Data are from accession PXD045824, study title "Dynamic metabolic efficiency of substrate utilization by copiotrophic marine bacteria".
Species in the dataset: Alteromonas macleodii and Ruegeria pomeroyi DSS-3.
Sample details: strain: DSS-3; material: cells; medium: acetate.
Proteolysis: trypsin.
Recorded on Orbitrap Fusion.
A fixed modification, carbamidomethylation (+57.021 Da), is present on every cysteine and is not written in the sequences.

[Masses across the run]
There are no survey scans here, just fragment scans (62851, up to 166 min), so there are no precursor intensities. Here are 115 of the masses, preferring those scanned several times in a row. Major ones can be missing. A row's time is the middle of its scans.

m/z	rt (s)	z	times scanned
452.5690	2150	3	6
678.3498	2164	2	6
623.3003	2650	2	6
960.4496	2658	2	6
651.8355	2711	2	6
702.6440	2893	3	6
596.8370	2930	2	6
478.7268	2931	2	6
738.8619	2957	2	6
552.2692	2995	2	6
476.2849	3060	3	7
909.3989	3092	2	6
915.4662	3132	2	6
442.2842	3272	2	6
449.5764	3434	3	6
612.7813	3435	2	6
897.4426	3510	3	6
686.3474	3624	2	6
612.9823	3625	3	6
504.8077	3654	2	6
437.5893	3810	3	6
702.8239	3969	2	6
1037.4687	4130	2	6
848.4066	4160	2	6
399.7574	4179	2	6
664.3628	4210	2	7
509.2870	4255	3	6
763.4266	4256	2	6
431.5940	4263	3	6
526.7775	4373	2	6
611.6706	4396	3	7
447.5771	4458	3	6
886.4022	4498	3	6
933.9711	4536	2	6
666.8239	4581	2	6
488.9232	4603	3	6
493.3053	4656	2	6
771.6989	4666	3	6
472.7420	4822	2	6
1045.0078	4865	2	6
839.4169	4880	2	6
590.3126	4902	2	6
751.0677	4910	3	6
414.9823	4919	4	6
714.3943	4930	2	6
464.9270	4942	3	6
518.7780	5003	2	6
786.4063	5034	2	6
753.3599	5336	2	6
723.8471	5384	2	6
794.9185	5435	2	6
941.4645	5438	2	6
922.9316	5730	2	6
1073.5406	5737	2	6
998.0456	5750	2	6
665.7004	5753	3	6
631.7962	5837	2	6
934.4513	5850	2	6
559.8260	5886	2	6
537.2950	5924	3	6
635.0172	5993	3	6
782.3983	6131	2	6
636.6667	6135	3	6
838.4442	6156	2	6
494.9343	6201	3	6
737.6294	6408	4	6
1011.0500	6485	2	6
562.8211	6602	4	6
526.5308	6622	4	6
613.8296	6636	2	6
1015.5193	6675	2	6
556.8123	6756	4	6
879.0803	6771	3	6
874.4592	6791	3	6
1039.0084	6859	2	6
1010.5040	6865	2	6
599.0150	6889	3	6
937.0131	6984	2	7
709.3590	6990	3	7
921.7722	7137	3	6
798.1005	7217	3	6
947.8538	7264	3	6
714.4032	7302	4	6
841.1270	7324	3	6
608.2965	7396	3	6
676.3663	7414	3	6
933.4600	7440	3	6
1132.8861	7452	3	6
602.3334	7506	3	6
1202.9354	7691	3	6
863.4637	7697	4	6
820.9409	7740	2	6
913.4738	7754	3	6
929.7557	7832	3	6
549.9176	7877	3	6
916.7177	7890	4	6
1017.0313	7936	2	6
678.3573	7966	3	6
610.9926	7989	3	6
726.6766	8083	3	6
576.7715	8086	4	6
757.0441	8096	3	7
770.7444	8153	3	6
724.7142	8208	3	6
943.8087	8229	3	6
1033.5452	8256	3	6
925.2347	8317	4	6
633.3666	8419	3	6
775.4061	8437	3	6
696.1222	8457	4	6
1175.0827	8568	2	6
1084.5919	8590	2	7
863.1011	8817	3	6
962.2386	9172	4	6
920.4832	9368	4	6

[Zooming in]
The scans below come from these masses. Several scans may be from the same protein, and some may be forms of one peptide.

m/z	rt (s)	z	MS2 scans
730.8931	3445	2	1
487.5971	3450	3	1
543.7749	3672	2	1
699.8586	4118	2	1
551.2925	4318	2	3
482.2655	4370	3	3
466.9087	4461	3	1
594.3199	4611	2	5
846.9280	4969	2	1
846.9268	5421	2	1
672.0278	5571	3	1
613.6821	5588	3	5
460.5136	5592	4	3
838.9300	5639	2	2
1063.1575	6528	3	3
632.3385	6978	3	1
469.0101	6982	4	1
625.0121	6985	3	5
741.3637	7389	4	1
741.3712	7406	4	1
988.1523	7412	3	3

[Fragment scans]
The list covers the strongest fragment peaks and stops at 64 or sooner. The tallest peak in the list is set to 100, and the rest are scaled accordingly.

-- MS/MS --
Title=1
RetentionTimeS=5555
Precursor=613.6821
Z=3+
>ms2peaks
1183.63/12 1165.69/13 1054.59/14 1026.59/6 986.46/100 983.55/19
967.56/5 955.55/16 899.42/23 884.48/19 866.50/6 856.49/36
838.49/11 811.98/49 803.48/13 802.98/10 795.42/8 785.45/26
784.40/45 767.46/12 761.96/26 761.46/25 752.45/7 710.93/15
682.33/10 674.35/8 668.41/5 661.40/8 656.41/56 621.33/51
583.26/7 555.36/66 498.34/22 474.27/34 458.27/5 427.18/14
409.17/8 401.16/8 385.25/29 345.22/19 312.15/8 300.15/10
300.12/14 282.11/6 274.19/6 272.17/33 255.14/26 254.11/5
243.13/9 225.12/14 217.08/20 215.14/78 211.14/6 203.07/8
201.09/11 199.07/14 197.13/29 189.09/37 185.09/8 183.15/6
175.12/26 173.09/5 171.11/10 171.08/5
Matched peaks: 175.12 -> y1 | 272.17 -> y2 | 385.25 -> y3 | 498.34 -> y4 | 555.36 -> y5 | 656.41 -> y6 | 785.45 -> y7 | 856.49 -> y8 | 955.55 -> y9 | 1165.69 -> y11 | 661.40 -> y12^2+ | 710.93 -> y13^2+ | 761.46 -> y14^2+ | 811.98 -> y15^2+ | 217.08 -> b2 | 674.35 -> b6 | 884.48 -> b8 | 983.55 -> b9 | 1054.59 -> b10 | 1183.63 -> b11 | 255.14 -> y2-NH3 | 752.45 -> y14-H2O^2+ | 802.98 -> y15-H2O^2+ | 199.07 -> b2-H2O | 300.12 -> b3-H2O | 401.16 -> b4-H2O | 189.09 -> a2 | 1026.59 -> a10 | 171.11 -> VA internal | 173.09 -> AE-CO internal | 183.15 -> PI-CO internal | 201.09 -> AE internal | 211.14 -> PI internal | 300.15 -> VAE internal | 458.27 -> TTVR internal | 761.96 -> y14^2+ M+1 | 803.48 -> y15-H2O^2+ M+1
Assignment: DTTTVRPIVAETGLLPR
Est. probability: 0.99
Not ruled out: none
Protein: Polyribonucleotide nucleotidyltransferase (pnp, Q5LN23)

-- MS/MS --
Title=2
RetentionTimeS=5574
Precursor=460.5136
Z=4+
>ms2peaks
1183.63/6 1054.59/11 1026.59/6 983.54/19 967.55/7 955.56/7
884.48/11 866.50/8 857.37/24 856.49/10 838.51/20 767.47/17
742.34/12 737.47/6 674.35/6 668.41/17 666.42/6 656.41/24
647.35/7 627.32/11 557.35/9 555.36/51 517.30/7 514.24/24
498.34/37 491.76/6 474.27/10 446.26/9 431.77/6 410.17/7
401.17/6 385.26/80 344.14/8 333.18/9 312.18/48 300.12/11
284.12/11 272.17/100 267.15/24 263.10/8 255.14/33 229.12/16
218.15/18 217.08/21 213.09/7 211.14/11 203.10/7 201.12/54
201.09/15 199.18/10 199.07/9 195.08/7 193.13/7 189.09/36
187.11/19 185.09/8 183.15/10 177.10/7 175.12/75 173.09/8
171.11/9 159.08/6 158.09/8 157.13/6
Same neutral mass as scan 1, at another charge and at about the same time. Recurring here: scan 1's y1, y2, y3, y4, y5, y6, y8 and y9.
Matched peaks: 175.12 -> y1 | 272.17 -> y2 | 385.26 -> y3 | 193.13 -> y3^2+ | 498.34 -> y4 | 555.36 -> y5 | 656.41 -> y6 | 856.49 -> y8 | 955.56 -> y9 | 217.08 -> b2 | 674.35 -> b6 | 884.48 -> b8 | 1054.59 -> b10 | 1183.63 -> b11 | 158.09 -> y1-NH3 | 255.14 -> y2-NH3 | 199.07 -> b2-H2O | 300.12 -> b3-H2O | 401.17 -> b4-H2O | 189.09 -> a2 | 1026.59 -> a10 | 159.08 -> TG internal | 171.11 -> VA internal | 173.09 -> AE-CO internal | 183.15 -> PI-CO internal | 185.09 -> TT-H2O internal | 201.09 -> AE internal | 201.12 -> TV internal | 203.10 -> TT internal | 211.14 -> PI internal
Assignment: DTTTVRPIVAETGLLPR
Est. probability: 0.99
Not ruled out: none
Protein: Polyribonucleotide nucleotidyltransferase (pnp, Q5LN23)

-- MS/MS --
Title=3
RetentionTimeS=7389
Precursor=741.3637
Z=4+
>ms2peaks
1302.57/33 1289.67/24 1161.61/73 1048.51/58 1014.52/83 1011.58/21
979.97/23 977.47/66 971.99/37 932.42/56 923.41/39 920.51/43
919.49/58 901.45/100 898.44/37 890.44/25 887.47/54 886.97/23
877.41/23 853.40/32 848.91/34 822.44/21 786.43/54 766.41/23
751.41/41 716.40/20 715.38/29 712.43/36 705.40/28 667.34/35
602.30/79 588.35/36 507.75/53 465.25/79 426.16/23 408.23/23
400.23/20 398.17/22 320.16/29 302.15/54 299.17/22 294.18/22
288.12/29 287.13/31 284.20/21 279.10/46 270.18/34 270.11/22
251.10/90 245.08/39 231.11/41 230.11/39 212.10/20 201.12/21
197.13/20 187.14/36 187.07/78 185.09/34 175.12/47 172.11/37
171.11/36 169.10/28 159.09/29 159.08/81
Matched peaks: 294.18 -> y2 | 408.23 -> y3 | 465.25 -> y4 | 602.30 -> y5 | 715.38 -> y6 | 786.43 -> y7 | 901.45 -> y8 | 1014.52 -> y9 | 1161.61 -> y10 | 1289.67 -> y11 | 853.40 -> y15^2+ | 932.42 -> y17^2+ | 187.07 -> b2 | 288.12 -> b3 | 923.41 -> y17-H2O^2+ | 979.97 -> y18-H2O^2+ | 270.11 -> b3-H2O | 398.17 -> b4-H2O | 667.34 -> b7-H2O | 766.41 -> b8-H2O | 159.08 -> a2 | 270.18 -> GLV internal | 287.13 -> TQG internal | 299.17 -> QGL internal
Assignment: GETQGLVVTTLGTGDDEQFIDALHGNFK
Est. probability: 0.99
Not ruled out: none
Protein: Polyribonucleotide nucleotidyltransferase (pnp, Q5LN23)
Probable second peptide in the scan: FTALASGEVDMLAR (2+), giving 175.12 -> y1 | 320.16 -> b3 | 890.44 -> y8 | 977.47 -> y9 | 1048.51 -> y10

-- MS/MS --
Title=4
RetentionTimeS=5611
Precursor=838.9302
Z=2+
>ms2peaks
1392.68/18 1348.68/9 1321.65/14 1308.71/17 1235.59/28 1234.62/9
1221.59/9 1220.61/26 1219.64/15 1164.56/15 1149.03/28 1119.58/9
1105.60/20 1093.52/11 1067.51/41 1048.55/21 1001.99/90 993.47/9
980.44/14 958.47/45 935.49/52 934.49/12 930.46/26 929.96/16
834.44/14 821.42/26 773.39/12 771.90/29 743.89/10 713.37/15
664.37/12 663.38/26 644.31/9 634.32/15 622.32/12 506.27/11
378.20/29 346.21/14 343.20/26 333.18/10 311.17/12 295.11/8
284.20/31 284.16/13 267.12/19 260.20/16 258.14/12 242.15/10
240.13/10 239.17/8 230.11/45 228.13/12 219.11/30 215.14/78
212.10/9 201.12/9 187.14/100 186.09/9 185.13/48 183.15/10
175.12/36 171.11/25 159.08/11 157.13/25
Matched peaks: 260.20 -> y2 | 506.27 -> y4 | 634.32 -> y5 | 834.44 -> y7 | 935.49 -> y8 | 1048.55 -> y9 | 1105.60 -> y10 | 1219.64 -> y11 | 1348.68 -> y12 | 171.11 -> b2 | 228.13 -> b3 | 930.46 -> b10 | 311.17 -> b4-H2O
Assignment: VAGTENGITSLQMDIK
Est. probability: 0.99
Not ruled out: none
Protein: Polyribonucleotide nucleotidyltransferase (pnp, Q5LN23)

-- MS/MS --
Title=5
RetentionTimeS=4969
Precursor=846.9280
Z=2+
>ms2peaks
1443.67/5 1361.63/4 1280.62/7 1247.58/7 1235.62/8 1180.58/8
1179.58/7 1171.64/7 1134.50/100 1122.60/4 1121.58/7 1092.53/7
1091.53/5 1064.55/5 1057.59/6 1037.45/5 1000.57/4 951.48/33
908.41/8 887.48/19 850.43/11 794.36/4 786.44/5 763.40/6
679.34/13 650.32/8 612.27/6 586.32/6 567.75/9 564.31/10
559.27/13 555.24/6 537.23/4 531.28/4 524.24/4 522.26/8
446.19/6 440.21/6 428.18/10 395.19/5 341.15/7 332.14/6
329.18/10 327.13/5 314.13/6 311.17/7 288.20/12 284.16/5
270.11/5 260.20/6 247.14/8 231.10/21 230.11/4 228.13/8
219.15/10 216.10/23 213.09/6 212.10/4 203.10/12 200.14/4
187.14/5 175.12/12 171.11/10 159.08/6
Compared with scan 4, the neutral mass is about 16.00 Da heavier. Shared peaks include that scan's b2, b3 and y2. Moved by the same mass: that scan's y4 to 522.26, y5 to 650.32, y7 to 850.43, y8 to 951.48, y9 to 1064.55.
Matched peaks: 260.20 -> y2 | 522.26 -> y4 | 650.32 -> y5 | 763.40 -> y6 | 850.43 -> y7 | 951.48 -> y8 | 1064.55 -> y9 | 1121.58 -> y10 | 1235.62 -> y11 | 171.11 -> b2 | 228.13 -> b3 | 329.18 -> b4 | 586.32 -> y5-CH4SO | 786.44 -> y7-CH4SO | 887.48 -> y8-CH4SO | 1000.57 -> y9-CH4SO | 1057.59 -> y10-CH4SO | 1171.64 -> y11-CH4SO | 311.17 -> b4-H2O | 440.21 -> b5-H2O | 555.24 -> b6-NH3 | 612.27 -> b7-NH3 | 200.14 -> a3 | 212.10 -> AGT-H2O internal | 230.11 -> AGT internal
Assignment: VAGTENGITSLQM(ox)DIK
Est. probability: 0.99
Not ruled out: none
Protein: Polyribonucleotide nucleotidyltransferase (pnp, Q5LN23)
Probable second peptide in the scan: TETNLPENDDFELR (2+), giving 175.12 -> y1 | 231.10 -> b2 | 288.20 -> y2 | 332.14 -> b3 | 446.19 -> b4 | 559.27 -> b5 | 564.31 -> y4 | 679.34 -> y5 | 794.36 -> y6 | 908.41 -> y7 | 1037.45 -> y8 | 1134.50 -> y9 | 1361.63 -> y11

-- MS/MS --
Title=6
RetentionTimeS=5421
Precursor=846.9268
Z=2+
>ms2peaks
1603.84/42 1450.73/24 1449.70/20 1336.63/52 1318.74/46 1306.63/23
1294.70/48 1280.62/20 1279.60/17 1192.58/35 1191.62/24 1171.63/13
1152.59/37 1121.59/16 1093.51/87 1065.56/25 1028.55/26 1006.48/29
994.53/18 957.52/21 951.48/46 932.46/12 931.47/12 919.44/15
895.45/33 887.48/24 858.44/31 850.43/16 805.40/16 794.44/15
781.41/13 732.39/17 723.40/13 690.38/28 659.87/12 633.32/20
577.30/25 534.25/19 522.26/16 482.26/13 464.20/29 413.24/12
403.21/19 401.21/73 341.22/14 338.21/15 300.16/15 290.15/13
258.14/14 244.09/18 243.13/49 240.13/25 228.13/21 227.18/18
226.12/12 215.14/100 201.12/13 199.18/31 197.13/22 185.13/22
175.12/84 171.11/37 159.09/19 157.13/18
Same precursor as scan 5, but 8 min later. Recurring here: scan 5's b2, b3, y4, y7, y8 and y10.
Matched peaks: 522.26 -> y4 | 850.43 -> y7 | 951.48 -> y8 | 1121.59 -> y10 | 171.11 -> b2 | 228.13 -> b3 | 887.48 -> y8-CH4SO | 1171.63 -> y11-CH4SO
Assignment: VAGTENGITSLQM(ox)DIK
Est. probability: 0.90
Not ruled out: none
Protein: Polyribonucleotide nucleotidyltransferase (pnp, Q5LN23)
Probable second peptide in the scan: EILGSVSSNDILSSDR (2+), giving 175.12 -> y1 | 243.13 -> b2 | 290.15 -> y2 | 413.24 -> b4 | 577.30 -> y5 | 690.38 -> y6 | 805.40 -> y7 | 919.44 -> y8 | 1006.48 -> y9 | 1093.51 -> y10 | 1192.58 -> y11 | 1279.60 -> y12 | 1336.63 -> y13

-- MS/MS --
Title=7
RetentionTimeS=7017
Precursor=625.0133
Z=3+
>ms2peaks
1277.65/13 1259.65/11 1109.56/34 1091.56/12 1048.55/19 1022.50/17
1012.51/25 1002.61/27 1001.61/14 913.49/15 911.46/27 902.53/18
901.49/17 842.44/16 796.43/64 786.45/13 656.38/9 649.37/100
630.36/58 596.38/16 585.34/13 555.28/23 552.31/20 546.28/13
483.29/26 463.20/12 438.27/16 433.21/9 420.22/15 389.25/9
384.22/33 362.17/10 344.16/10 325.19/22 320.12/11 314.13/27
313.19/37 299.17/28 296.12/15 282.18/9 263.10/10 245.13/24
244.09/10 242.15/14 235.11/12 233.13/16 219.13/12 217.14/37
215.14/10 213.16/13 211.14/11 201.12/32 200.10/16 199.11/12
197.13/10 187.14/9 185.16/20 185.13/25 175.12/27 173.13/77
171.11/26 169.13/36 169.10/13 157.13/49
Matched peaks: 175.12 -> y1 | 389.25 -> y3 | 552.31 -> y4 | 649.37 -> y5 | 325.19 -> y5^2+ | 796.43 -> y6 | 911.46 -> y7 | 1012.51 -> y8 | 1109.56 -> y9 | 555.28 -> y9^2+ | 1277.65 -> y11 | 901.49 -> y16^2+ | 185.13 -> b2 | 313.19 -> b3 | 384.22 -> b4 | 483.29 -> b5 | 596.38 -> b6 | 1091.56 -> y9-H2O | 546.28 -> y9-H2O^2+ | 1259.65 -> y11-H2O | 157.13 -> a2 | 169.10 -> PA internal | 171.11 -> AV internal | 185.16 -> VL-CO internal | 187.14 -> TI-CO internal | 197.13 -> TI-H2O internal | 199.11 -> PT internal | 200.10 -> QA internal | 211.14 -> LP internal | 213.16 -> VL internal | 215.14 -> TI internal | 235.11 -> DF-CO internal | 242.15 -> LQ internal | 263.10 -> DF internal | 282.18 -> LPA internal | 296.12 -> PTD-H2O internal | 299.17 -> QAV internal | 314.13 -> PTD internal | 344.16 -> PYT-H2O internal | 362.17 -> PYT internal
Assignment: ALQAVLPAPTDFPYTIR
Est. probability: 0.99
Not ruled out: none
Protein: Polyribonucleotide nucleotidyltransferase (pnp, Q5LN23)

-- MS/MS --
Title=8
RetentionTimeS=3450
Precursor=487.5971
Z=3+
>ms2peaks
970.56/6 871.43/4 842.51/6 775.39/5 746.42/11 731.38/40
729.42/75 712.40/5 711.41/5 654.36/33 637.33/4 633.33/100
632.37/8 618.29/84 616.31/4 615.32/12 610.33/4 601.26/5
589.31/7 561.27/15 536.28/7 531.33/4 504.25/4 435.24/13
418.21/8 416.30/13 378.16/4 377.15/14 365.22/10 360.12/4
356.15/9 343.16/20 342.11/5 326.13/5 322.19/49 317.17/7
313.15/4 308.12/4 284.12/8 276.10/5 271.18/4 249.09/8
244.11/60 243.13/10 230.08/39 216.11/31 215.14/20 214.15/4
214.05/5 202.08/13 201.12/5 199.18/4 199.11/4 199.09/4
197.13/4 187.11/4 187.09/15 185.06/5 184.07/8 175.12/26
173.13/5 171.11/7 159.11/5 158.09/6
Matched peaks: 175.12 -> y1 | 416.30 -> y3 | 531.33 -> y4 | 632.37 -> y5 | 729.42 -> y6 | 365.22 -> y6^2+ | 842.51 -> y7 | 970.56 -> y8 | 243.13 -> b2 | 158.09 -> y1-NH3 | 271.18 -> y2-NH3 | 711.41 -> y6-H2O | 712.40 -> y6-NH3 | 601.26 -> b5-H2O | 215.14 -> a2 | 377.15 -> TM(ox)Q internal
Assignment: IETM(ox)QIPTDKIR
Est. probability: 0.99
Not ruled out: none
Protein: Polyribonucleotide nucleotidyltransferase (pnp, Q5LN23)
Probable second peptide in the scan: NDLPTPYR (2+), giving 230.08 -> b2 | 343.16 -> b3 | 435.24 -> y3 | 536.28 -> y4 | 633.33 -> y5 | 746.42 -> y6

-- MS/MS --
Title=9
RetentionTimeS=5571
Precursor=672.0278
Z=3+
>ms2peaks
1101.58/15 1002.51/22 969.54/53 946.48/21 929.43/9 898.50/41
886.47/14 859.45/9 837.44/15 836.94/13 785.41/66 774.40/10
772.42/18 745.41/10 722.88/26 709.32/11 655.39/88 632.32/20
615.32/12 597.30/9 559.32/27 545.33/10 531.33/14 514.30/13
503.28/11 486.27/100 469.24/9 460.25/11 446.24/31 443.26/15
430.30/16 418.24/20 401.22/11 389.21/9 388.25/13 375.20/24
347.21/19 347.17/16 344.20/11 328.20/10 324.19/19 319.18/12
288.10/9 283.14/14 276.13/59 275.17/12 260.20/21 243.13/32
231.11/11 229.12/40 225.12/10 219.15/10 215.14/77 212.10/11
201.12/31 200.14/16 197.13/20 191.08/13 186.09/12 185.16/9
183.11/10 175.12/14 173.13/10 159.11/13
Matched peaks: 260.20 -> y2 | 430.30 -> y4 | 545.33 -> y5 | 774.40 -> y7 | 1002.51 -> y9 | 1101.58 -> y10 | 722.88 -> y14^2+ | 772.42 -> y15^2+ | 836.94 -> y16^2+ | 886.47 -> y17^2+ | 243.13 -> b2 | 785.41 -> b8 | 225.12 -> b2-H2O | 324.19 -> b3-H2O | 215.14 -> a2 | 344.20 -> SGAK internal | 837.44 -> y16^2+ M+1
Assignment: EIVEVSGAKVDINDDGIIK
Est. probability: 0.99
Not ruled out: none
Protein: Polyribonucleotide nucleotidyltransferase (pnp, Q5LN23)
Probable second peptide in the scan: VTTFNDQTYSNLEDGLAK (3+), giving 201.12 -> b2 | 388.25 -> y4 | 503.28 -> y5 | 632.32 -> y6 | 745.41 -> y7 | 859.45 -> y8 | 946.48 -> y9

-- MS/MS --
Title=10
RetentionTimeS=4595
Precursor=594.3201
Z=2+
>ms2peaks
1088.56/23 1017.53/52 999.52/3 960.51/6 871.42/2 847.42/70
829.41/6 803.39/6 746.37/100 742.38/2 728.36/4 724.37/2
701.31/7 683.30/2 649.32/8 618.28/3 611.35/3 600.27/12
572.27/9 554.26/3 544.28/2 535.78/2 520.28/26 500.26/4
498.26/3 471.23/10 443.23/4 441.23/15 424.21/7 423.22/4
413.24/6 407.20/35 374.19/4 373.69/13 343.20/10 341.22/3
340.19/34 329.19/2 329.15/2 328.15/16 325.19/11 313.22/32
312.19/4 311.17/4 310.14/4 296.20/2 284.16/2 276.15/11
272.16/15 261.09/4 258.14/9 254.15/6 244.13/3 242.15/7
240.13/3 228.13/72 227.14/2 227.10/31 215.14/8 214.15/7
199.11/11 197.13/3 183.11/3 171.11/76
Matched peaks: 276.15 -> y2 | 407.20 -> y3 | 520.28 -> y4 | 649.32 -> y5 | 746.37 -> y6 | 373.69 -> y6^2+ | 847.42 -> y7 | 424.21 -> y7^2+ | 960.51 -> y8 | 1017.53 -> y9 | 1088.56 -> y10 | 171.11 -> b2 | 228.13 -> b3 | 341.22 -> b4 | 258.14 -> y2-H2O | 728.36 -> y6-H2O | 829.41 -> y7-H2O | 999.52 -> y9-H2O | 500.26 -> y9-H2O^2+ | 535.78 -> y10-H2O^2+ | 313.22 -> a4 | 197.13 -> IT-H2O internal | 199.11 -> TP internal | 215.14 -> IT internal | 227.10 -> PE internal | 242.15 -> AGI internal | 254.15 -> GIT-H2O internal | 261.09 -> ME internal | 272.16 -> GIT internal | 310.14 -> TPE-H2O internal | 312.19 -> ITP internal | 328.15 -> TPE internal | 340.19 -> PEI internal | 343.20 -> AGIT internal | 441.23 -> ITPE internal | 471.23 -> PEIM internal | 600.27 -> PEIME internal
Assignment: VAGITPEIMEK
Est. probability: 0.99
Not ruled out: none
Protein: Polyribonucleotide nucleotidyltransferase (pnp, Q5LN23)

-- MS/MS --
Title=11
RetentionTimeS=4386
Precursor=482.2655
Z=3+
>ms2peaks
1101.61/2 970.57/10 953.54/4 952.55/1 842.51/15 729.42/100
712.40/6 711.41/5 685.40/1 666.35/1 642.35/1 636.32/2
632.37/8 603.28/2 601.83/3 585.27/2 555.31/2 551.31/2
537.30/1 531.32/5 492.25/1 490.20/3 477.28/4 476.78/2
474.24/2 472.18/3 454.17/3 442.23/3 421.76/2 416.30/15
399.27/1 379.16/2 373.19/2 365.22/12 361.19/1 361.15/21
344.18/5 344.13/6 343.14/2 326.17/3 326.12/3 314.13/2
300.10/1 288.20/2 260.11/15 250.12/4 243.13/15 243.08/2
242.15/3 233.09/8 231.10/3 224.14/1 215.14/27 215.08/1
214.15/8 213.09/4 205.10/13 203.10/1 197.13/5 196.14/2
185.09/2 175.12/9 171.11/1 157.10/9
Compared with scan 8, this peptide measures about 15.99 Da lighter. Recurring here: scan 8's y1, y3, y4, y5, y6, y6^2+, y7 and y8.
Matched peaks: 175.12 -> y1 | 288.20 -> y2 | 416.30 -> y3 | 531.32 -> y4 | 632.37 -> y5 | 729.42 -> y6 | 365.22 -> y6^2+ | 842.51 -> y7 | 421.76 -> y7^2+ | 970.57 -> y8 | 1101.61 -> y9 | 551.31 -> y9^2+ | 601.83 -> y10^2+ | 666.35 -> y11^2+ | 243.13 -> b2 | 344.18 -> b3 | 603.28 -> b5 | 399.27 -> y3-NH3 | 711.41 -> y6-H2O | 712.40 -> y6-NH3 | 952.55 -> y8-H2O | 953.54 -> y8-NH3 | 476.78 -> y8-H2O^2+ | 477.28 -> y8-NH3^2+ | 326.17 -> b3-H2O | 585.27 -> b5-H2O | 215.14 -> a2 | 203.10 -> ET-CO internal | 205.10 -> TM-CO internal | 213.09 -> ET-H2O internal | 214.15 -> QI-CO internal | 215.08 -> TM-H2O internal | 231.10 -> ET internal | 233.09 -> TM internal | 242.15 -> QI internal | 260.11 -> MQ internal | 314.13 -> PTD internal | 343.14 -> TMQ-H2O internal | 361.15 -> TMQ internal | 373.19 -> MQI internal | 442.23 -> PTDK internal | 474.24 -> TMQI internal | 490.20 -> ETMQ internal | 555.31 -> PTDKI internal
Assignment: IETMQIPTDKIR
Est. probability: 0.99
Not ruled out: none
Protein: Polyribonucleotide nucleotidyltransferase (pnp, Q5LN23)

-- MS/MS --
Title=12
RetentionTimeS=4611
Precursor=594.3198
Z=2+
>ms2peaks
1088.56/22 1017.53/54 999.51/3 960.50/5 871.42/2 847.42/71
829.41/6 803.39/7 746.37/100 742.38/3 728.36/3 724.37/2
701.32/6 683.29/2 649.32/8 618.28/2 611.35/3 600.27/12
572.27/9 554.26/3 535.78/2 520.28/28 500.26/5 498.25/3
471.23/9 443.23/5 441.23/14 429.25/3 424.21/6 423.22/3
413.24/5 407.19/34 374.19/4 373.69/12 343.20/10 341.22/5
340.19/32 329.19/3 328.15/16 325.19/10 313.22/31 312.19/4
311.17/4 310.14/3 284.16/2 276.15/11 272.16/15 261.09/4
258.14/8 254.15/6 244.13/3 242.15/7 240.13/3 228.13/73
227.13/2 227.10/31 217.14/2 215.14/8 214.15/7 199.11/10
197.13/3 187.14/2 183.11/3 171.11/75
Same precursor as scan 10 and at about the same time. The peaks in common include scan 10's y4, y5, y6, y6^2+, y7, y8, y9 and y10.
Matched peaks: 276.15 -> y2 | 407.19 -> y3 | 520.28 -> y4 | 649.32 -> y5 | 746.37 -> y6 | 373.69 -> y6^2+ | 847.42 -> y7 | 960.50 -> y8 | 1017.53 -> y9 | 1088.56 -> y10 | 171.11 -> b2 | 228.13 -> b3 | 341.22 -> b4 | 258.14 -> y2-H2O | 728.36 -> y6-H2O | 829.41 -> y7-H2O | 999.51 -> y9-H2O | 500.26 -> y9-H2O^2+ | 535.78 -> y10-H2O^2+ | 313.22 -> a4 | 187.14 -> IT-CO internal | 197.13 -> IT-H2O internal | 199.11 -> TP internal | 215.14 -> IT internal | 227.10 -> PE internal | 242.15 -> AGI internal | 254.15 -> GIT-H2O internal | 261.09 -> ME internal | 272.16 -> GIT internal | 310.14 -> TPE-H2O internal | 312.19 -> ITP internal | 328.15 -> TPE internal | 340.19 -> PEI internal | 343.20 -> AGIT internal | 441.23 -> ITPE internal | 471.23 -> PEIM internal | 600.27 -> PEIME internal
Assignment: VAGITPEIMEK
Est. probability: 0.99
Not ruled out: none
Protein: Polyribonucleotide nucleotidyltransferase (pnp, Q5LN23)

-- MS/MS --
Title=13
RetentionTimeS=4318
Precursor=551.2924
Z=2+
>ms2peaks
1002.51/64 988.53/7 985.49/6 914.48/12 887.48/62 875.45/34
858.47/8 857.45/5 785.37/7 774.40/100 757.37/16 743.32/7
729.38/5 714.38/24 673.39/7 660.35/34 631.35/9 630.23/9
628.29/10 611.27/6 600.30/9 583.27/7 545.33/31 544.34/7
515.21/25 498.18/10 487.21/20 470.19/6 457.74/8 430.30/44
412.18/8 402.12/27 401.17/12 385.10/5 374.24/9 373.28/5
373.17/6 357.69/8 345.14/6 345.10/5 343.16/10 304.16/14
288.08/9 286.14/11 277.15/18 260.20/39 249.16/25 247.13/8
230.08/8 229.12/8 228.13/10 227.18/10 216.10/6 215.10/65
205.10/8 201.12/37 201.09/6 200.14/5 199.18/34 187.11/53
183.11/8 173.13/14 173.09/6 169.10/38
Relative to scan 9, the neutral mass is about 912.49 Da lighter. Shared peaks include that scan's y2, y4, y5, y7 and y9.
Matched peaks: 260.20 -> y2 | 373.28 -> y3 | 430.30 -> y4 | 545.33 -> y5 | 660.35 -> y6 | 774.40 -> y7 | 887.48 -> y8 | 1002.51 -> y9 | 215.10 -> b2 | 757.37 -> y7-NH3 | 985.49 -> y9-NH3 | 187.11 -> a2 | 200.14 -> IN-CO internal | 201.12 -> DI-CO internal | 228.13 -> IN internal | 229.12 -> DI internal | 230.08 -> ND internal | 286.14 -> DGI internal | 288.08 -> DDG internal | 343.16 -> DIN internal | 345.10 -> NDD internal | 401.17 -> DDGI internal | 402.12 -> NDDG internal
Assignment: VDINDDGIIK
Est. probability: 0.99
Not ruled out: none
Protein: Polyribonucleotide nucleotidyltransferase (pnp, Q5LN23)
Probable second peptide in the scan: ILSDEGINIK (2+), giving 227.18 -> b2 | 374.24 -> y3 | 544.34 -> y5 | 673.39 -> y6 | 875.45 -> y8 | 988.53 -> y9

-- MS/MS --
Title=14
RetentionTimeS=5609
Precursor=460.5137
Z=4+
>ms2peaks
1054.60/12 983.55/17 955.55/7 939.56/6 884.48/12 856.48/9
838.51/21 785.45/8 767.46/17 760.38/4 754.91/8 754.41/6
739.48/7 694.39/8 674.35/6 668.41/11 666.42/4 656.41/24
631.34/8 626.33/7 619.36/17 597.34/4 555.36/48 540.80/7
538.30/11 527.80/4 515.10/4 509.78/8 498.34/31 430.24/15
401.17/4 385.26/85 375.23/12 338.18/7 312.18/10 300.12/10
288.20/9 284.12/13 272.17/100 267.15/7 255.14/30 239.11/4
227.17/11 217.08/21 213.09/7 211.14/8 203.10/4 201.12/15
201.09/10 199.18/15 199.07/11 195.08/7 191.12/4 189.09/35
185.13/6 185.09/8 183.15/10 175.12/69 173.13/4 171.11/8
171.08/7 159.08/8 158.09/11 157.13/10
The same precursor as scan 2. Shared peaks include that scan's y1, y2, y3, y4, y5, y6, y8 and y9.
Matched peaks: 175.12 -> y1 | 272.17 -> y2 | 385.26 -> y3 | 498.34 -> y4 | 555.36 -> y5 | 656.41 -> y6 | 785.45 -> y7 | 856.48 -> y8 | 955.55 -> y9 | 217.08 -> b2 | 674.35 -> b6 | 884.48 -> b8 | 983.55 -> b9 | 1054.60 -> b10 | 527.80 -> b10^2+ | 158.09 -> y1-NH3 | 255.14 -> y2-NH3 | 199.07 -> b2-H2O | 300.12 -> b3-H2O | 401.17 -> b4-H2O | 189.09 -> a2 | 159.08 -> TG internal | 171.11 -> VA internal | 173.13 -> TV-CO internal | 183.15 -> PI-CO internal | 185.09 -> TT-H2O internal | 199.18 -> LL-CO internal | 201.09 -> AE internal | 201.12 -> TV internal | 203.10 -> TT internal | 211.14 -> PI internal | 227.17 -> LL internal
Assignment: DTTTVRPIVAETGLLPR
Est. probability: 0.99
Not ruled out: none
Protein: Polyribonucleotide nucleotidyltransferase (pnp, Q5LN23)

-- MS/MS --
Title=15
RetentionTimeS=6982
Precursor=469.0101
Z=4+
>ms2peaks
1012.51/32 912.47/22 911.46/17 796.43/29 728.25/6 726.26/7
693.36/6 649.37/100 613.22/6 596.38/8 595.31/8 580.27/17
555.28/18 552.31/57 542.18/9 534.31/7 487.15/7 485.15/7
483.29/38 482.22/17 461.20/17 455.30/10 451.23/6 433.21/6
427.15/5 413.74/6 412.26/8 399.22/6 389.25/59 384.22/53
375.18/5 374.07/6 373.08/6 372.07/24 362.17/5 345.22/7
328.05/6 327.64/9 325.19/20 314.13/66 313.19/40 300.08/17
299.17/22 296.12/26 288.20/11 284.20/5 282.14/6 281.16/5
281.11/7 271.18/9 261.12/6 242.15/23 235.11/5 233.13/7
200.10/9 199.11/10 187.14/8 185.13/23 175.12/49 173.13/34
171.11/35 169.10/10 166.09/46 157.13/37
The same neutral mass as scan 7, at another charge. Shared peaks include that scan's y3, y4, y5, y5^2+, y6, y7, y8 and y9^2+.
Matched peaks: 175.12 -> y1 | 288.20 -> y2 | 389.25 -> y3 | 552.31 -> y4 | 649.37 -> y5 | 325.19 -> y5^2+ | 796.43 -> y6 | 911.46 -> y7 | 1012.51 -> y8 | 555.28 -> y9^2+ | 185.13 -> b2 | 313.19 -> b3 | 384.22 -> b4 | 483.29 -> b5 | 596.38 -> b6 | 271.18 -> y2-NH3 | 534.31 -> y4-H2O | 157.13 -> a2 | 455.30 -> a5 | 169.10 -> PA internal | 171.11 -> AV internal | 199.11 -> PT internal | 200.10 -> QA internal | 233.13 -> PY-CO internal | 242.15 -> LQ internal | 261.12 -> PY internal | 284.20 -> AVL internal | 296.12 -> PTD-H2O internal | 299.17 -> QAV internal | 314.13 -> PTD internal | 362.17 -> PYT internal | 412.26 -> LQAV internal | 461.20 -> PTDF internal | 482.22 -> PAPTD internal
Assignment: ALQAVLPAPTDFPYTIR
Est. probability: 0.99
Not ruled out: none
Protein: Polyribonucleotide nucleotidyltransferase (pnp, Q5LN23)

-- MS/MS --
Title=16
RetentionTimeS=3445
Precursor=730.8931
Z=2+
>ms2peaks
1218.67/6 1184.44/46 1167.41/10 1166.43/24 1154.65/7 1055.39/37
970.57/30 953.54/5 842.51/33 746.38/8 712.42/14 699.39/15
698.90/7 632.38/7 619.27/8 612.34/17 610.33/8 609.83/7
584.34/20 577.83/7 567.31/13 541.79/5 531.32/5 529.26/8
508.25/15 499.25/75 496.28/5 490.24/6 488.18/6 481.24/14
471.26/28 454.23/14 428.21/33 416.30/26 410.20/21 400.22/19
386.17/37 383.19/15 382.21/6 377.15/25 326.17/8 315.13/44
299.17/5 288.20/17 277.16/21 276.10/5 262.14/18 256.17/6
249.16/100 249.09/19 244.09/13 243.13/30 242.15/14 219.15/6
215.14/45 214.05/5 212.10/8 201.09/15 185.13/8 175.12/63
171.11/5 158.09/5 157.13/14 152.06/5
The same neutral mass as scan 8, at another charge and at about the same time. Recurring here: that scan's b2, y1, y3, y4, y5, y7 and y8.
Matched peaks: 175.12 -> y1 | 288.20 -> y2 | 416.30 -> y3 | 531.32 -> y4 | 632.38 -> y5 | 842.51 -> y7 | 970.57 -> y8 | 609.83 -> y10^2+ | 243.13 -> b2 | 619.27 -> b5 | 158.09 -> y1-NH3 | 953.54 -> y8-NH3 | 1154.65 -> y10-CH4SO | 577.83 -> y10-CH4SO^2+ | 326.17 -> b3-H2O | 215.14 -> a2 | 698.90 -> parent-CH4SO^2+ | 377.15 -> TM(ox)Q internal | 610.33 -> y10^2+ M+1
Assignment: IETM(ox)QIPTDKIR
Est. probability: 0.99
Not ruled out: none
Protein: Polyribonucleotide nucleotidyltransferase (pnp, Q5LN23)

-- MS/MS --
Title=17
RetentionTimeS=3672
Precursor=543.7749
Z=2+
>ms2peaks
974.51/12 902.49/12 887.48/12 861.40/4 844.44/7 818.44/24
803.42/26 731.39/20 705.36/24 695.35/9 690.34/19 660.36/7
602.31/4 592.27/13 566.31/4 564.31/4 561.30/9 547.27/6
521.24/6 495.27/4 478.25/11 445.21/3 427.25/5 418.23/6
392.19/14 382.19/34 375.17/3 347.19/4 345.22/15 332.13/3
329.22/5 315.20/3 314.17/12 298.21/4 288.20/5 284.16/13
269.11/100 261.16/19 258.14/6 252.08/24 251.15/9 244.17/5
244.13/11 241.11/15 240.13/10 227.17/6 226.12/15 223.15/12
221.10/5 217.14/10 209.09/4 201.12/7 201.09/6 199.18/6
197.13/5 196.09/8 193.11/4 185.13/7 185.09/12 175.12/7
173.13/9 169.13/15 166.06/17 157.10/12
Matched peaks: 261.16 -> y2 | 392.19 -> y3 | 521.24 -> y4 | 592.27 -> y5 | 705.36 -> y6 | 818.44 -> y7 | 478.25 -> y8^2+ | 269.11 -> b2 | 382.19 -> b3 | 495.27 -> b4 | 566.31 -> b5 | 695.35 -> b6 | 244.13 -> y2-NH3 | 375.17 -> y3-NH3 | 241.11 -> a2 | 298.21 -> ILA internal | 314.17 -> LAE internal | 332.13 -> AEM internal | 427.25 -> ILAE internal | 445.21 -> LAEM internal
Assignment: MHILAEMNK
Est. probability: 0.99
Not ruled out: none
Protein: Polyribonucleotide nucleotidyltransferase (pnp, Q5LN23)
Probable second peptide in the scan: SPVIETDGIR (2+), giving 175.12 -> y1 | 185.09 -> b2 | 284.16 -> b3 | 288.20 -> y2 | 345.22 -> y3 | 561.30 -> y5 | 690.34 -> y6 | 803.42 -> y7 | 902.49 -> y8

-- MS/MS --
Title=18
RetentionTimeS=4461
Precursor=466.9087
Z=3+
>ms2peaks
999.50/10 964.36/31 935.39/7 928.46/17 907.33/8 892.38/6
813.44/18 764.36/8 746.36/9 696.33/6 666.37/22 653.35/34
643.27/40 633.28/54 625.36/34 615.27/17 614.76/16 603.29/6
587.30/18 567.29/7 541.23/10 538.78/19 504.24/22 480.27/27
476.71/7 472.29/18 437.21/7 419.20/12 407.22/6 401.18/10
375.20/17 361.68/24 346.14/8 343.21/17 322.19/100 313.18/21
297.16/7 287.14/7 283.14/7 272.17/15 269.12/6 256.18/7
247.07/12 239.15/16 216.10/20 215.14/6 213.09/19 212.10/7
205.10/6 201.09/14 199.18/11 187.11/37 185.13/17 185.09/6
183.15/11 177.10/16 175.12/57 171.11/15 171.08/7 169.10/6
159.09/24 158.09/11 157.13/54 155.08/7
Matched peaks: 175.12 -> y1 | 272.17 -> y2 | 343.21 -> y3 | 480.27 -> y4 | 666.37 -> y6 | 813.44 -> y7 | 407.22 -> y7^2+ | 928.46 -> y8 | 999.50 -> y9 | 185.13 -> b2 | 158.09 -> y1-NH3 | 157.13 -> a2 | 216.10 -> SGA internal | 287.14 -> SGAA internal
Assignment: ALSGAADFSVHAPR
Est. probability: 0.99
Not ruled out: none
Protein: Polyribonucleotide nucleotidyltransferase (pnp, Q5LN23)
Probable second peptide in the scan: VRPNWLEEAER (3+), giving 256.18 -> b2 | 375.20 -> y3 | 504.24 -> y4 | 633.28 -> y5 | 653.35 -> b5

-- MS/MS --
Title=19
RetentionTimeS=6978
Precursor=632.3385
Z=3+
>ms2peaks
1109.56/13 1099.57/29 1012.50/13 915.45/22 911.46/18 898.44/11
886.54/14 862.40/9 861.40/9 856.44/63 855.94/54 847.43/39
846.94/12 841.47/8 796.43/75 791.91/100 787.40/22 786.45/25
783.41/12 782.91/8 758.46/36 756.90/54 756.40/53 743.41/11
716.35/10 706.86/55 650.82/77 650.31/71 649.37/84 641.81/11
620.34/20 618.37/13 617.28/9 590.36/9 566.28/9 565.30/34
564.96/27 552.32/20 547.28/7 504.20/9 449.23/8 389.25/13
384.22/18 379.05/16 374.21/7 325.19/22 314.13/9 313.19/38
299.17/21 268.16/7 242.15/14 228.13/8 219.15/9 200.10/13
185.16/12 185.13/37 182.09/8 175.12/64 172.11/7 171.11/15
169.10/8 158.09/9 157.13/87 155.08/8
Matched peaks: nothing assigned
Assignment: not identified

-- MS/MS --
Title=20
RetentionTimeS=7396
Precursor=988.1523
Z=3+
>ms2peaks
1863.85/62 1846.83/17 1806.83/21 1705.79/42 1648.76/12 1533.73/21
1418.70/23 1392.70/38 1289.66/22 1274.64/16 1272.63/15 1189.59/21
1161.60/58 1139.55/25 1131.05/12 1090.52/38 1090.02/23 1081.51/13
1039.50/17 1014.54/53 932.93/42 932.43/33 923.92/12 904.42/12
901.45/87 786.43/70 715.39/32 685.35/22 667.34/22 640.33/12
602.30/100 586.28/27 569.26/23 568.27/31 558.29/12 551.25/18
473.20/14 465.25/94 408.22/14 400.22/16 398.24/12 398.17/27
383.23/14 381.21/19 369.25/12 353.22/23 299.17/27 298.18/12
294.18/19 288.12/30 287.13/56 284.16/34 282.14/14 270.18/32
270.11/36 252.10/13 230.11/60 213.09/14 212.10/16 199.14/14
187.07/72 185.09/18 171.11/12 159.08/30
Same neutral mass as scan 3, in a different charge state and at about the same time. Shared peaks include scan 3's y5, y6, y7, y8, y9, y10, y11 and y17^2+.
Matched peaks: 294.18 -> y2 | 408.22 -> y3 | 465.25 -> y4 | 602.30 -> y5 | 715.39 -> y6 | 786.43 -> y7 | 901.45 -> y8 | 1014.54 -> y9 | 1161.60 -> y10 | 1289.66 -> y11 | 1418.70 -> y12 | 1533.73 -> y13 | 1648.76 -> y14 | 1705.79 -> y15 | 1806.83 -> y16 | 1863.85 -> y17 | 932.43 -> y17^2+ | 1039.50 -> y19^2+ | 1090.02 -> y20^2+ | 1139.55 -> y21^2+ | 187.07 -> b2 | 288.12 -> b3 | 473.20 -> b5 | 586.28 -> b6 | 685.35 -> b7 | 1272.63 -> y11-NH3 | 1846.83 -> y17-NH3 | 923.92 -> y17-NH3^2+ | 1081.51 -> y20-NH3^2+ | 1131.05 -> y21-NH3^2+ | 270.11 -> b3-H2O | 398.17 -> b4-H2O | 568.27 -> b6-H2O | 667.34 -> b7-H2O | 159.08 -> a2 | 558.29 -> a6 | 171.11 -> GL internal | 199.14 -> VV internal | 212.10 -> TQ-H2O internal | 230.11 -> TQ internal | 270.18 -> GLV internal | 287.13 -> TQG internal | 299.17 -> QGL internal | 369.25 -> GLVV internal | 398.24 -> QGLV internal | 400.22 -> TQGL internal | 932.93 -> y17^2+ M+1 | 1090.52 -> y20^2+ M+1
Assignment: GETQGLVVTTLGTGDDEQFIDALHGNFK
Est. probability: 0.99
Not ruled out: none
Protein: Polyribonucleotide nucleotidyltransferase (pnp, Q5LN23)

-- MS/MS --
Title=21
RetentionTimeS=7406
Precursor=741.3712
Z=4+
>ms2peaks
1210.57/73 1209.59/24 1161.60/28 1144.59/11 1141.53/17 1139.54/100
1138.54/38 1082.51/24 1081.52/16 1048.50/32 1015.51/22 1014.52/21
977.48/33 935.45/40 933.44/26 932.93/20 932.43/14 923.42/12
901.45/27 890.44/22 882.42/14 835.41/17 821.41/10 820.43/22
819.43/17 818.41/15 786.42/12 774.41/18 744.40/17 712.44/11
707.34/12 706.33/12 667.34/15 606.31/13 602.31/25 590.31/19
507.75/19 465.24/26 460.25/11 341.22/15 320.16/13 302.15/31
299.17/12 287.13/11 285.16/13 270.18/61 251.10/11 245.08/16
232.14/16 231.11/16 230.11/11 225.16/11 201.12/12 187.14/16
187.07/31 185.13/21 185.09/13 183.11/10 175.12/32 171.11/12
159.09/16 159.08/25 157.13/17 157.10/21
The same neutral mass as scan 20, at another charge and at about the same time. Shared peaks include scan 20's y4, y5, y7, y8, y9, y10, y17^2+ and y21^2+.
Matched peaks: 465.24 -> y4 | 602.31 -> y5 | 786.42 -> y7 | 901.45 -> y8 | 1014.52 -> y9 | 1161.60 -> y10 | 932.43 -> y17^2+ | 1139.54 -> y21^2+ | 187.07 -> b2 | 1144.59 -> y10-NH3 | 923.42 -> y17-H2O^2+ | 1081.52 -> y20-NH3^2+ | 667.34 -> b7-H2O | 159.08 -> a2 | 270.18 -> GLV internal | 287.13 -> TQG internal | 299.17 -> QGL internal | 932.93 -> y17^2+ M+1 | 933.44 -> y17^2+ M+2
Assignment: GETQGLVVTTLGTGDDEQFIDALHGNFK
Est. probability: 0.90
Not ruled out: none
Protein: Polyribonucleotide nucleotidyltransferase (pnp, Q5LN23)

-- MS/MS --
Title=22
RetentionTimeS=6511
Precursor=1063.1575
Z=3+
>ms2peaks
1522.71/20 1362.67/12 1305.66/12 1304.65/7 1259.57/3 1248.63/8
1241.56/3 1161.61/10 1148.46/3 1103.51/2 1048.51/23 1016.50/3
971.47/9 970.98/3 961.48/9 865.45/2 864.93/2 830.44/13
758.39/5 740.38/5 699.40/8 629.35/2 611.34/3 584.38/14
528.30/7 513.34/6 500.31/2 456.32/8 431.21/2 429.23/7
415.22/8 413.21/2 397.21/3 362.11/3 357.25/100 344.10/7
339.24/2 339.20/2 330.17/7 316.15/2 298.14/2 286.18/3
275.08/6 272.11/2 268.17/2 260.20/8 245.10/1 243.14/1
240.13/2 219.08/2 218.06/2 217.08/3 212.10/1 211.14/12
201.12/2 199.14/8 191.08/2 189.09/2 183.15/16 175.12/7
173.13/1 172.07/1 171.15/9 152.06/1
Matched peaks: 260.20 -> y2 | 357.25 -> y3 | 456.32 -> y4 | 513.34 -> y5 | 584.38 -> y6 | 699.40 -> y7 | 830.44 -> y8 | 961.48 -> y9 | 1048.51 -> y10 | 1161.61 -> y11 | 1248.63 -> y12 | 1305.66 -> y13 | 1362.67 -> y14 | 1522.71 -> y15 | 199.14 -> b2 | 286.18 -> b3 | 415.22 -> b4 | 528.30 -> b5 | 629.35 -> b6 | 758.39 -> b7 | 339.24 -> y3-H2O | 268.17 -> b3-H2O | 397.21 -> b4-H2O | 611.34 -> b6-H2O | 740.38 -> b7-H2O | 1259.57 -> b13-H2O | 171.15 -> a2 | 172.07 -> NG internal | 173.13 -> SL-CO internal | 183.15 -> PL-CO internal | 189.09 -> SE-CO internal | 191.08 -> SM-CO internal | 201.12 -> SL internal | 211.14 -> PL internal | 217.08 -> SE internal | 218.06 -> CG internal | 219.08 -> SM internal | 275.08 -> CGG internal | 330.17 -> SEI internal | 362.11 -> CGGS internal | 429.23 -> VSEI internal | 431.21 -> SEIT internal
Assignment: VVSEITESNGSSSMASVCGGSLSMMDAGVPLK
Est. probability: 0.99
Not ruled out: none
Protein: Polyribonucleotide nucleotidyltransferase (pnp, Q5LN23)

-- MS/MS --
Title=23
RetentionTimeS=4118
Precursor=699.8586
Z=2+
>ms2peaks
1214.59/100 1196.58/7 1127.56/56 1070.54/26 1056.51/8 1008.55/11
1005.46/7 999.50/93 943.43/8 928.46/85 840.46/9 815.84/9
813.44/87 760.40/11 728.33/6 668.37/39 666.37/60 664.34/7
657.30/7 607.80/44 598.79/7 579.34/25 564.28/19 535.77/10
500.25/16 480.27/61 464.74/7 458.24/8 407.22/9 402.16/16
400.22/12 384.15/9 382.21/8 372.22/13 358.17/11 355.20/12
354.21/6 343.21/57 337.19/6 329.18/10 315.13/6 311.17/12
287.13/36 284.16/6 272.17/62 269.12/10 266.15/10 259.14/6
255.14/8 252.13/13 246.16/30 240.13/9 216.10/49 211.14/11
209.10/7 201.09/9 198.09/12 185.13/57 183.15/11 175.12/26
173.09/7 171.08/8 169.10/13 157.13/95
The same neutral mass as scan 18, at another charge, but 6 min earlier. The peaks in common include scan 18's y2, y3, y4, y6, y7, y7^2+, y8 and y9.
Matched peaks: 175.12 -> y1 | 272.17 -> y2 | 343.21 -> y3 | 480.27 -> y4 | 579.34 -> y5 | 666.37 -> y6 | 813.44 -> y7 | 407.22 -> y7^2+ | 928.46 -> y8 | 464.74 -> y8^2+ | 999.50 -> y9 | 500.25 -> y9^2+ | 1070.54 -> y10 | 535.77 -> y10^2+ | 1214.59 -> y12 | 607.80 -> y12^2+ | 664.34 -> y13^2+ | 185.13 -> b2 | 329.18 -> b4 | 400.22 -> b5 | 1056.51 -> b11 | 1127.56 -> b12 | 564.28 -> b12^2+ | 255.14 -> y2-NH3 | 1196.58 -> y12-H2O | 598.79 -> y12-H2O^2+ | 311.17 -> b4-H2O | 382.21 -> b5-H2O | 157.13 -> a2 | 372.22 -> a5 | 169.10 -> AP internal | 198.09 -> SGA-H2O internal | 209.10 -> HA internal | 216.10 -> SGA internal | 287.13 -> SGAA internal | 315.13 -> GAAD internal
Assignment: ALSGAADFSVHAPR
Est. probability: 0.99
Not ruled out: none
Protein: Polyribonucleotide nucleotidyltransferase (pnp, Q5LN23)
Probable second peptide in the scan: AEEPPAPAASPAPATAPLPDAR (3+), giving 201.09 -> b2 | 246.16 -> y2 | 458.24 -> y4 | 668.37 -> y6 | 840.46 -> y8 | 1008.55 -> y10

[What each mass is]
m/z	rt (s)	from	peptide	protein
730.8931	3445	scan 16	IETM(ox)QIPTDKIR	pnp
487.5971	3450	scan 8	IETM(ox)QIPTDKIR	pnp
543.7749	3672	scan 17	MHILAEMNK	pnp
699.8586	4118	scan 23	ALSGAADFSVHAPR	pnp
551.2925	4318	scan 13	VDINDDGIIK	pnp
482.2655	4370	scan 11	IETMQIPTDKIR	pnp
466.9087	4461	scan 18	ALSGAADFSVHAPR	pnp
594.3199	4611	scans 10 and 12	VAGITPEIMEK	pnp
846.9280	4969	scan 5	VAGTENGITSLQM(ox)DIK	pnp
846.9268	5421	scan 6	VAGTENGITSLQM(ox)DIK	pnp
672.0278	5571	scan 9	EIVEVSGAKVDINDDGIIK	pnp
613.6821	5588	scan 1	DTTTVRPIVAETGLLPR	pnp
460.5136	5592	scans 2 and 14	DTTTVRPIVAETGLLPR	pnp
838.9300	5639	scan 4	VAGTENGITSLQMDIK	pnp
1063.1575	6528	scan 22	VVSEITESNGSSSMASVCGGSLSMMDAGVPLK	pnp
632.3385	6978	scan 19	unknown	-
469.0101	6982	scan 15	ALQAVLPAPTDFPYTIR	pnp
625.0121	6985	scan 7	ALQAVLPAPTDFPYTIR	pnp
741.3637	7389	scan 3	GETQGLVVTTLGTGDDEQFIDALHGNFK	pnp
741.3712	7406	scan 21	GETQGLVVTTLGTGDDEQFIDALHGNFK	pnp
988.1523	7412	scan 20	GETQGLVVTTLGTGDDEQFIDALHGNFK	pnp

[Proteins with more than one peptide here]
- Scans 1, 2, 3, 4, 5, 6, 7, 8, 9, 10, 11, 12, 13, 14, 15, 16, 17, 18, 20, 21, 22 and 23: 11 peptides of Polyribonucleotide nucleotidyltransferase (pnp, Q5LN23). These scans cover residues 323-339, 349-376, 413-461, 499-525, 535-569 and 581-599 of its 714 residues.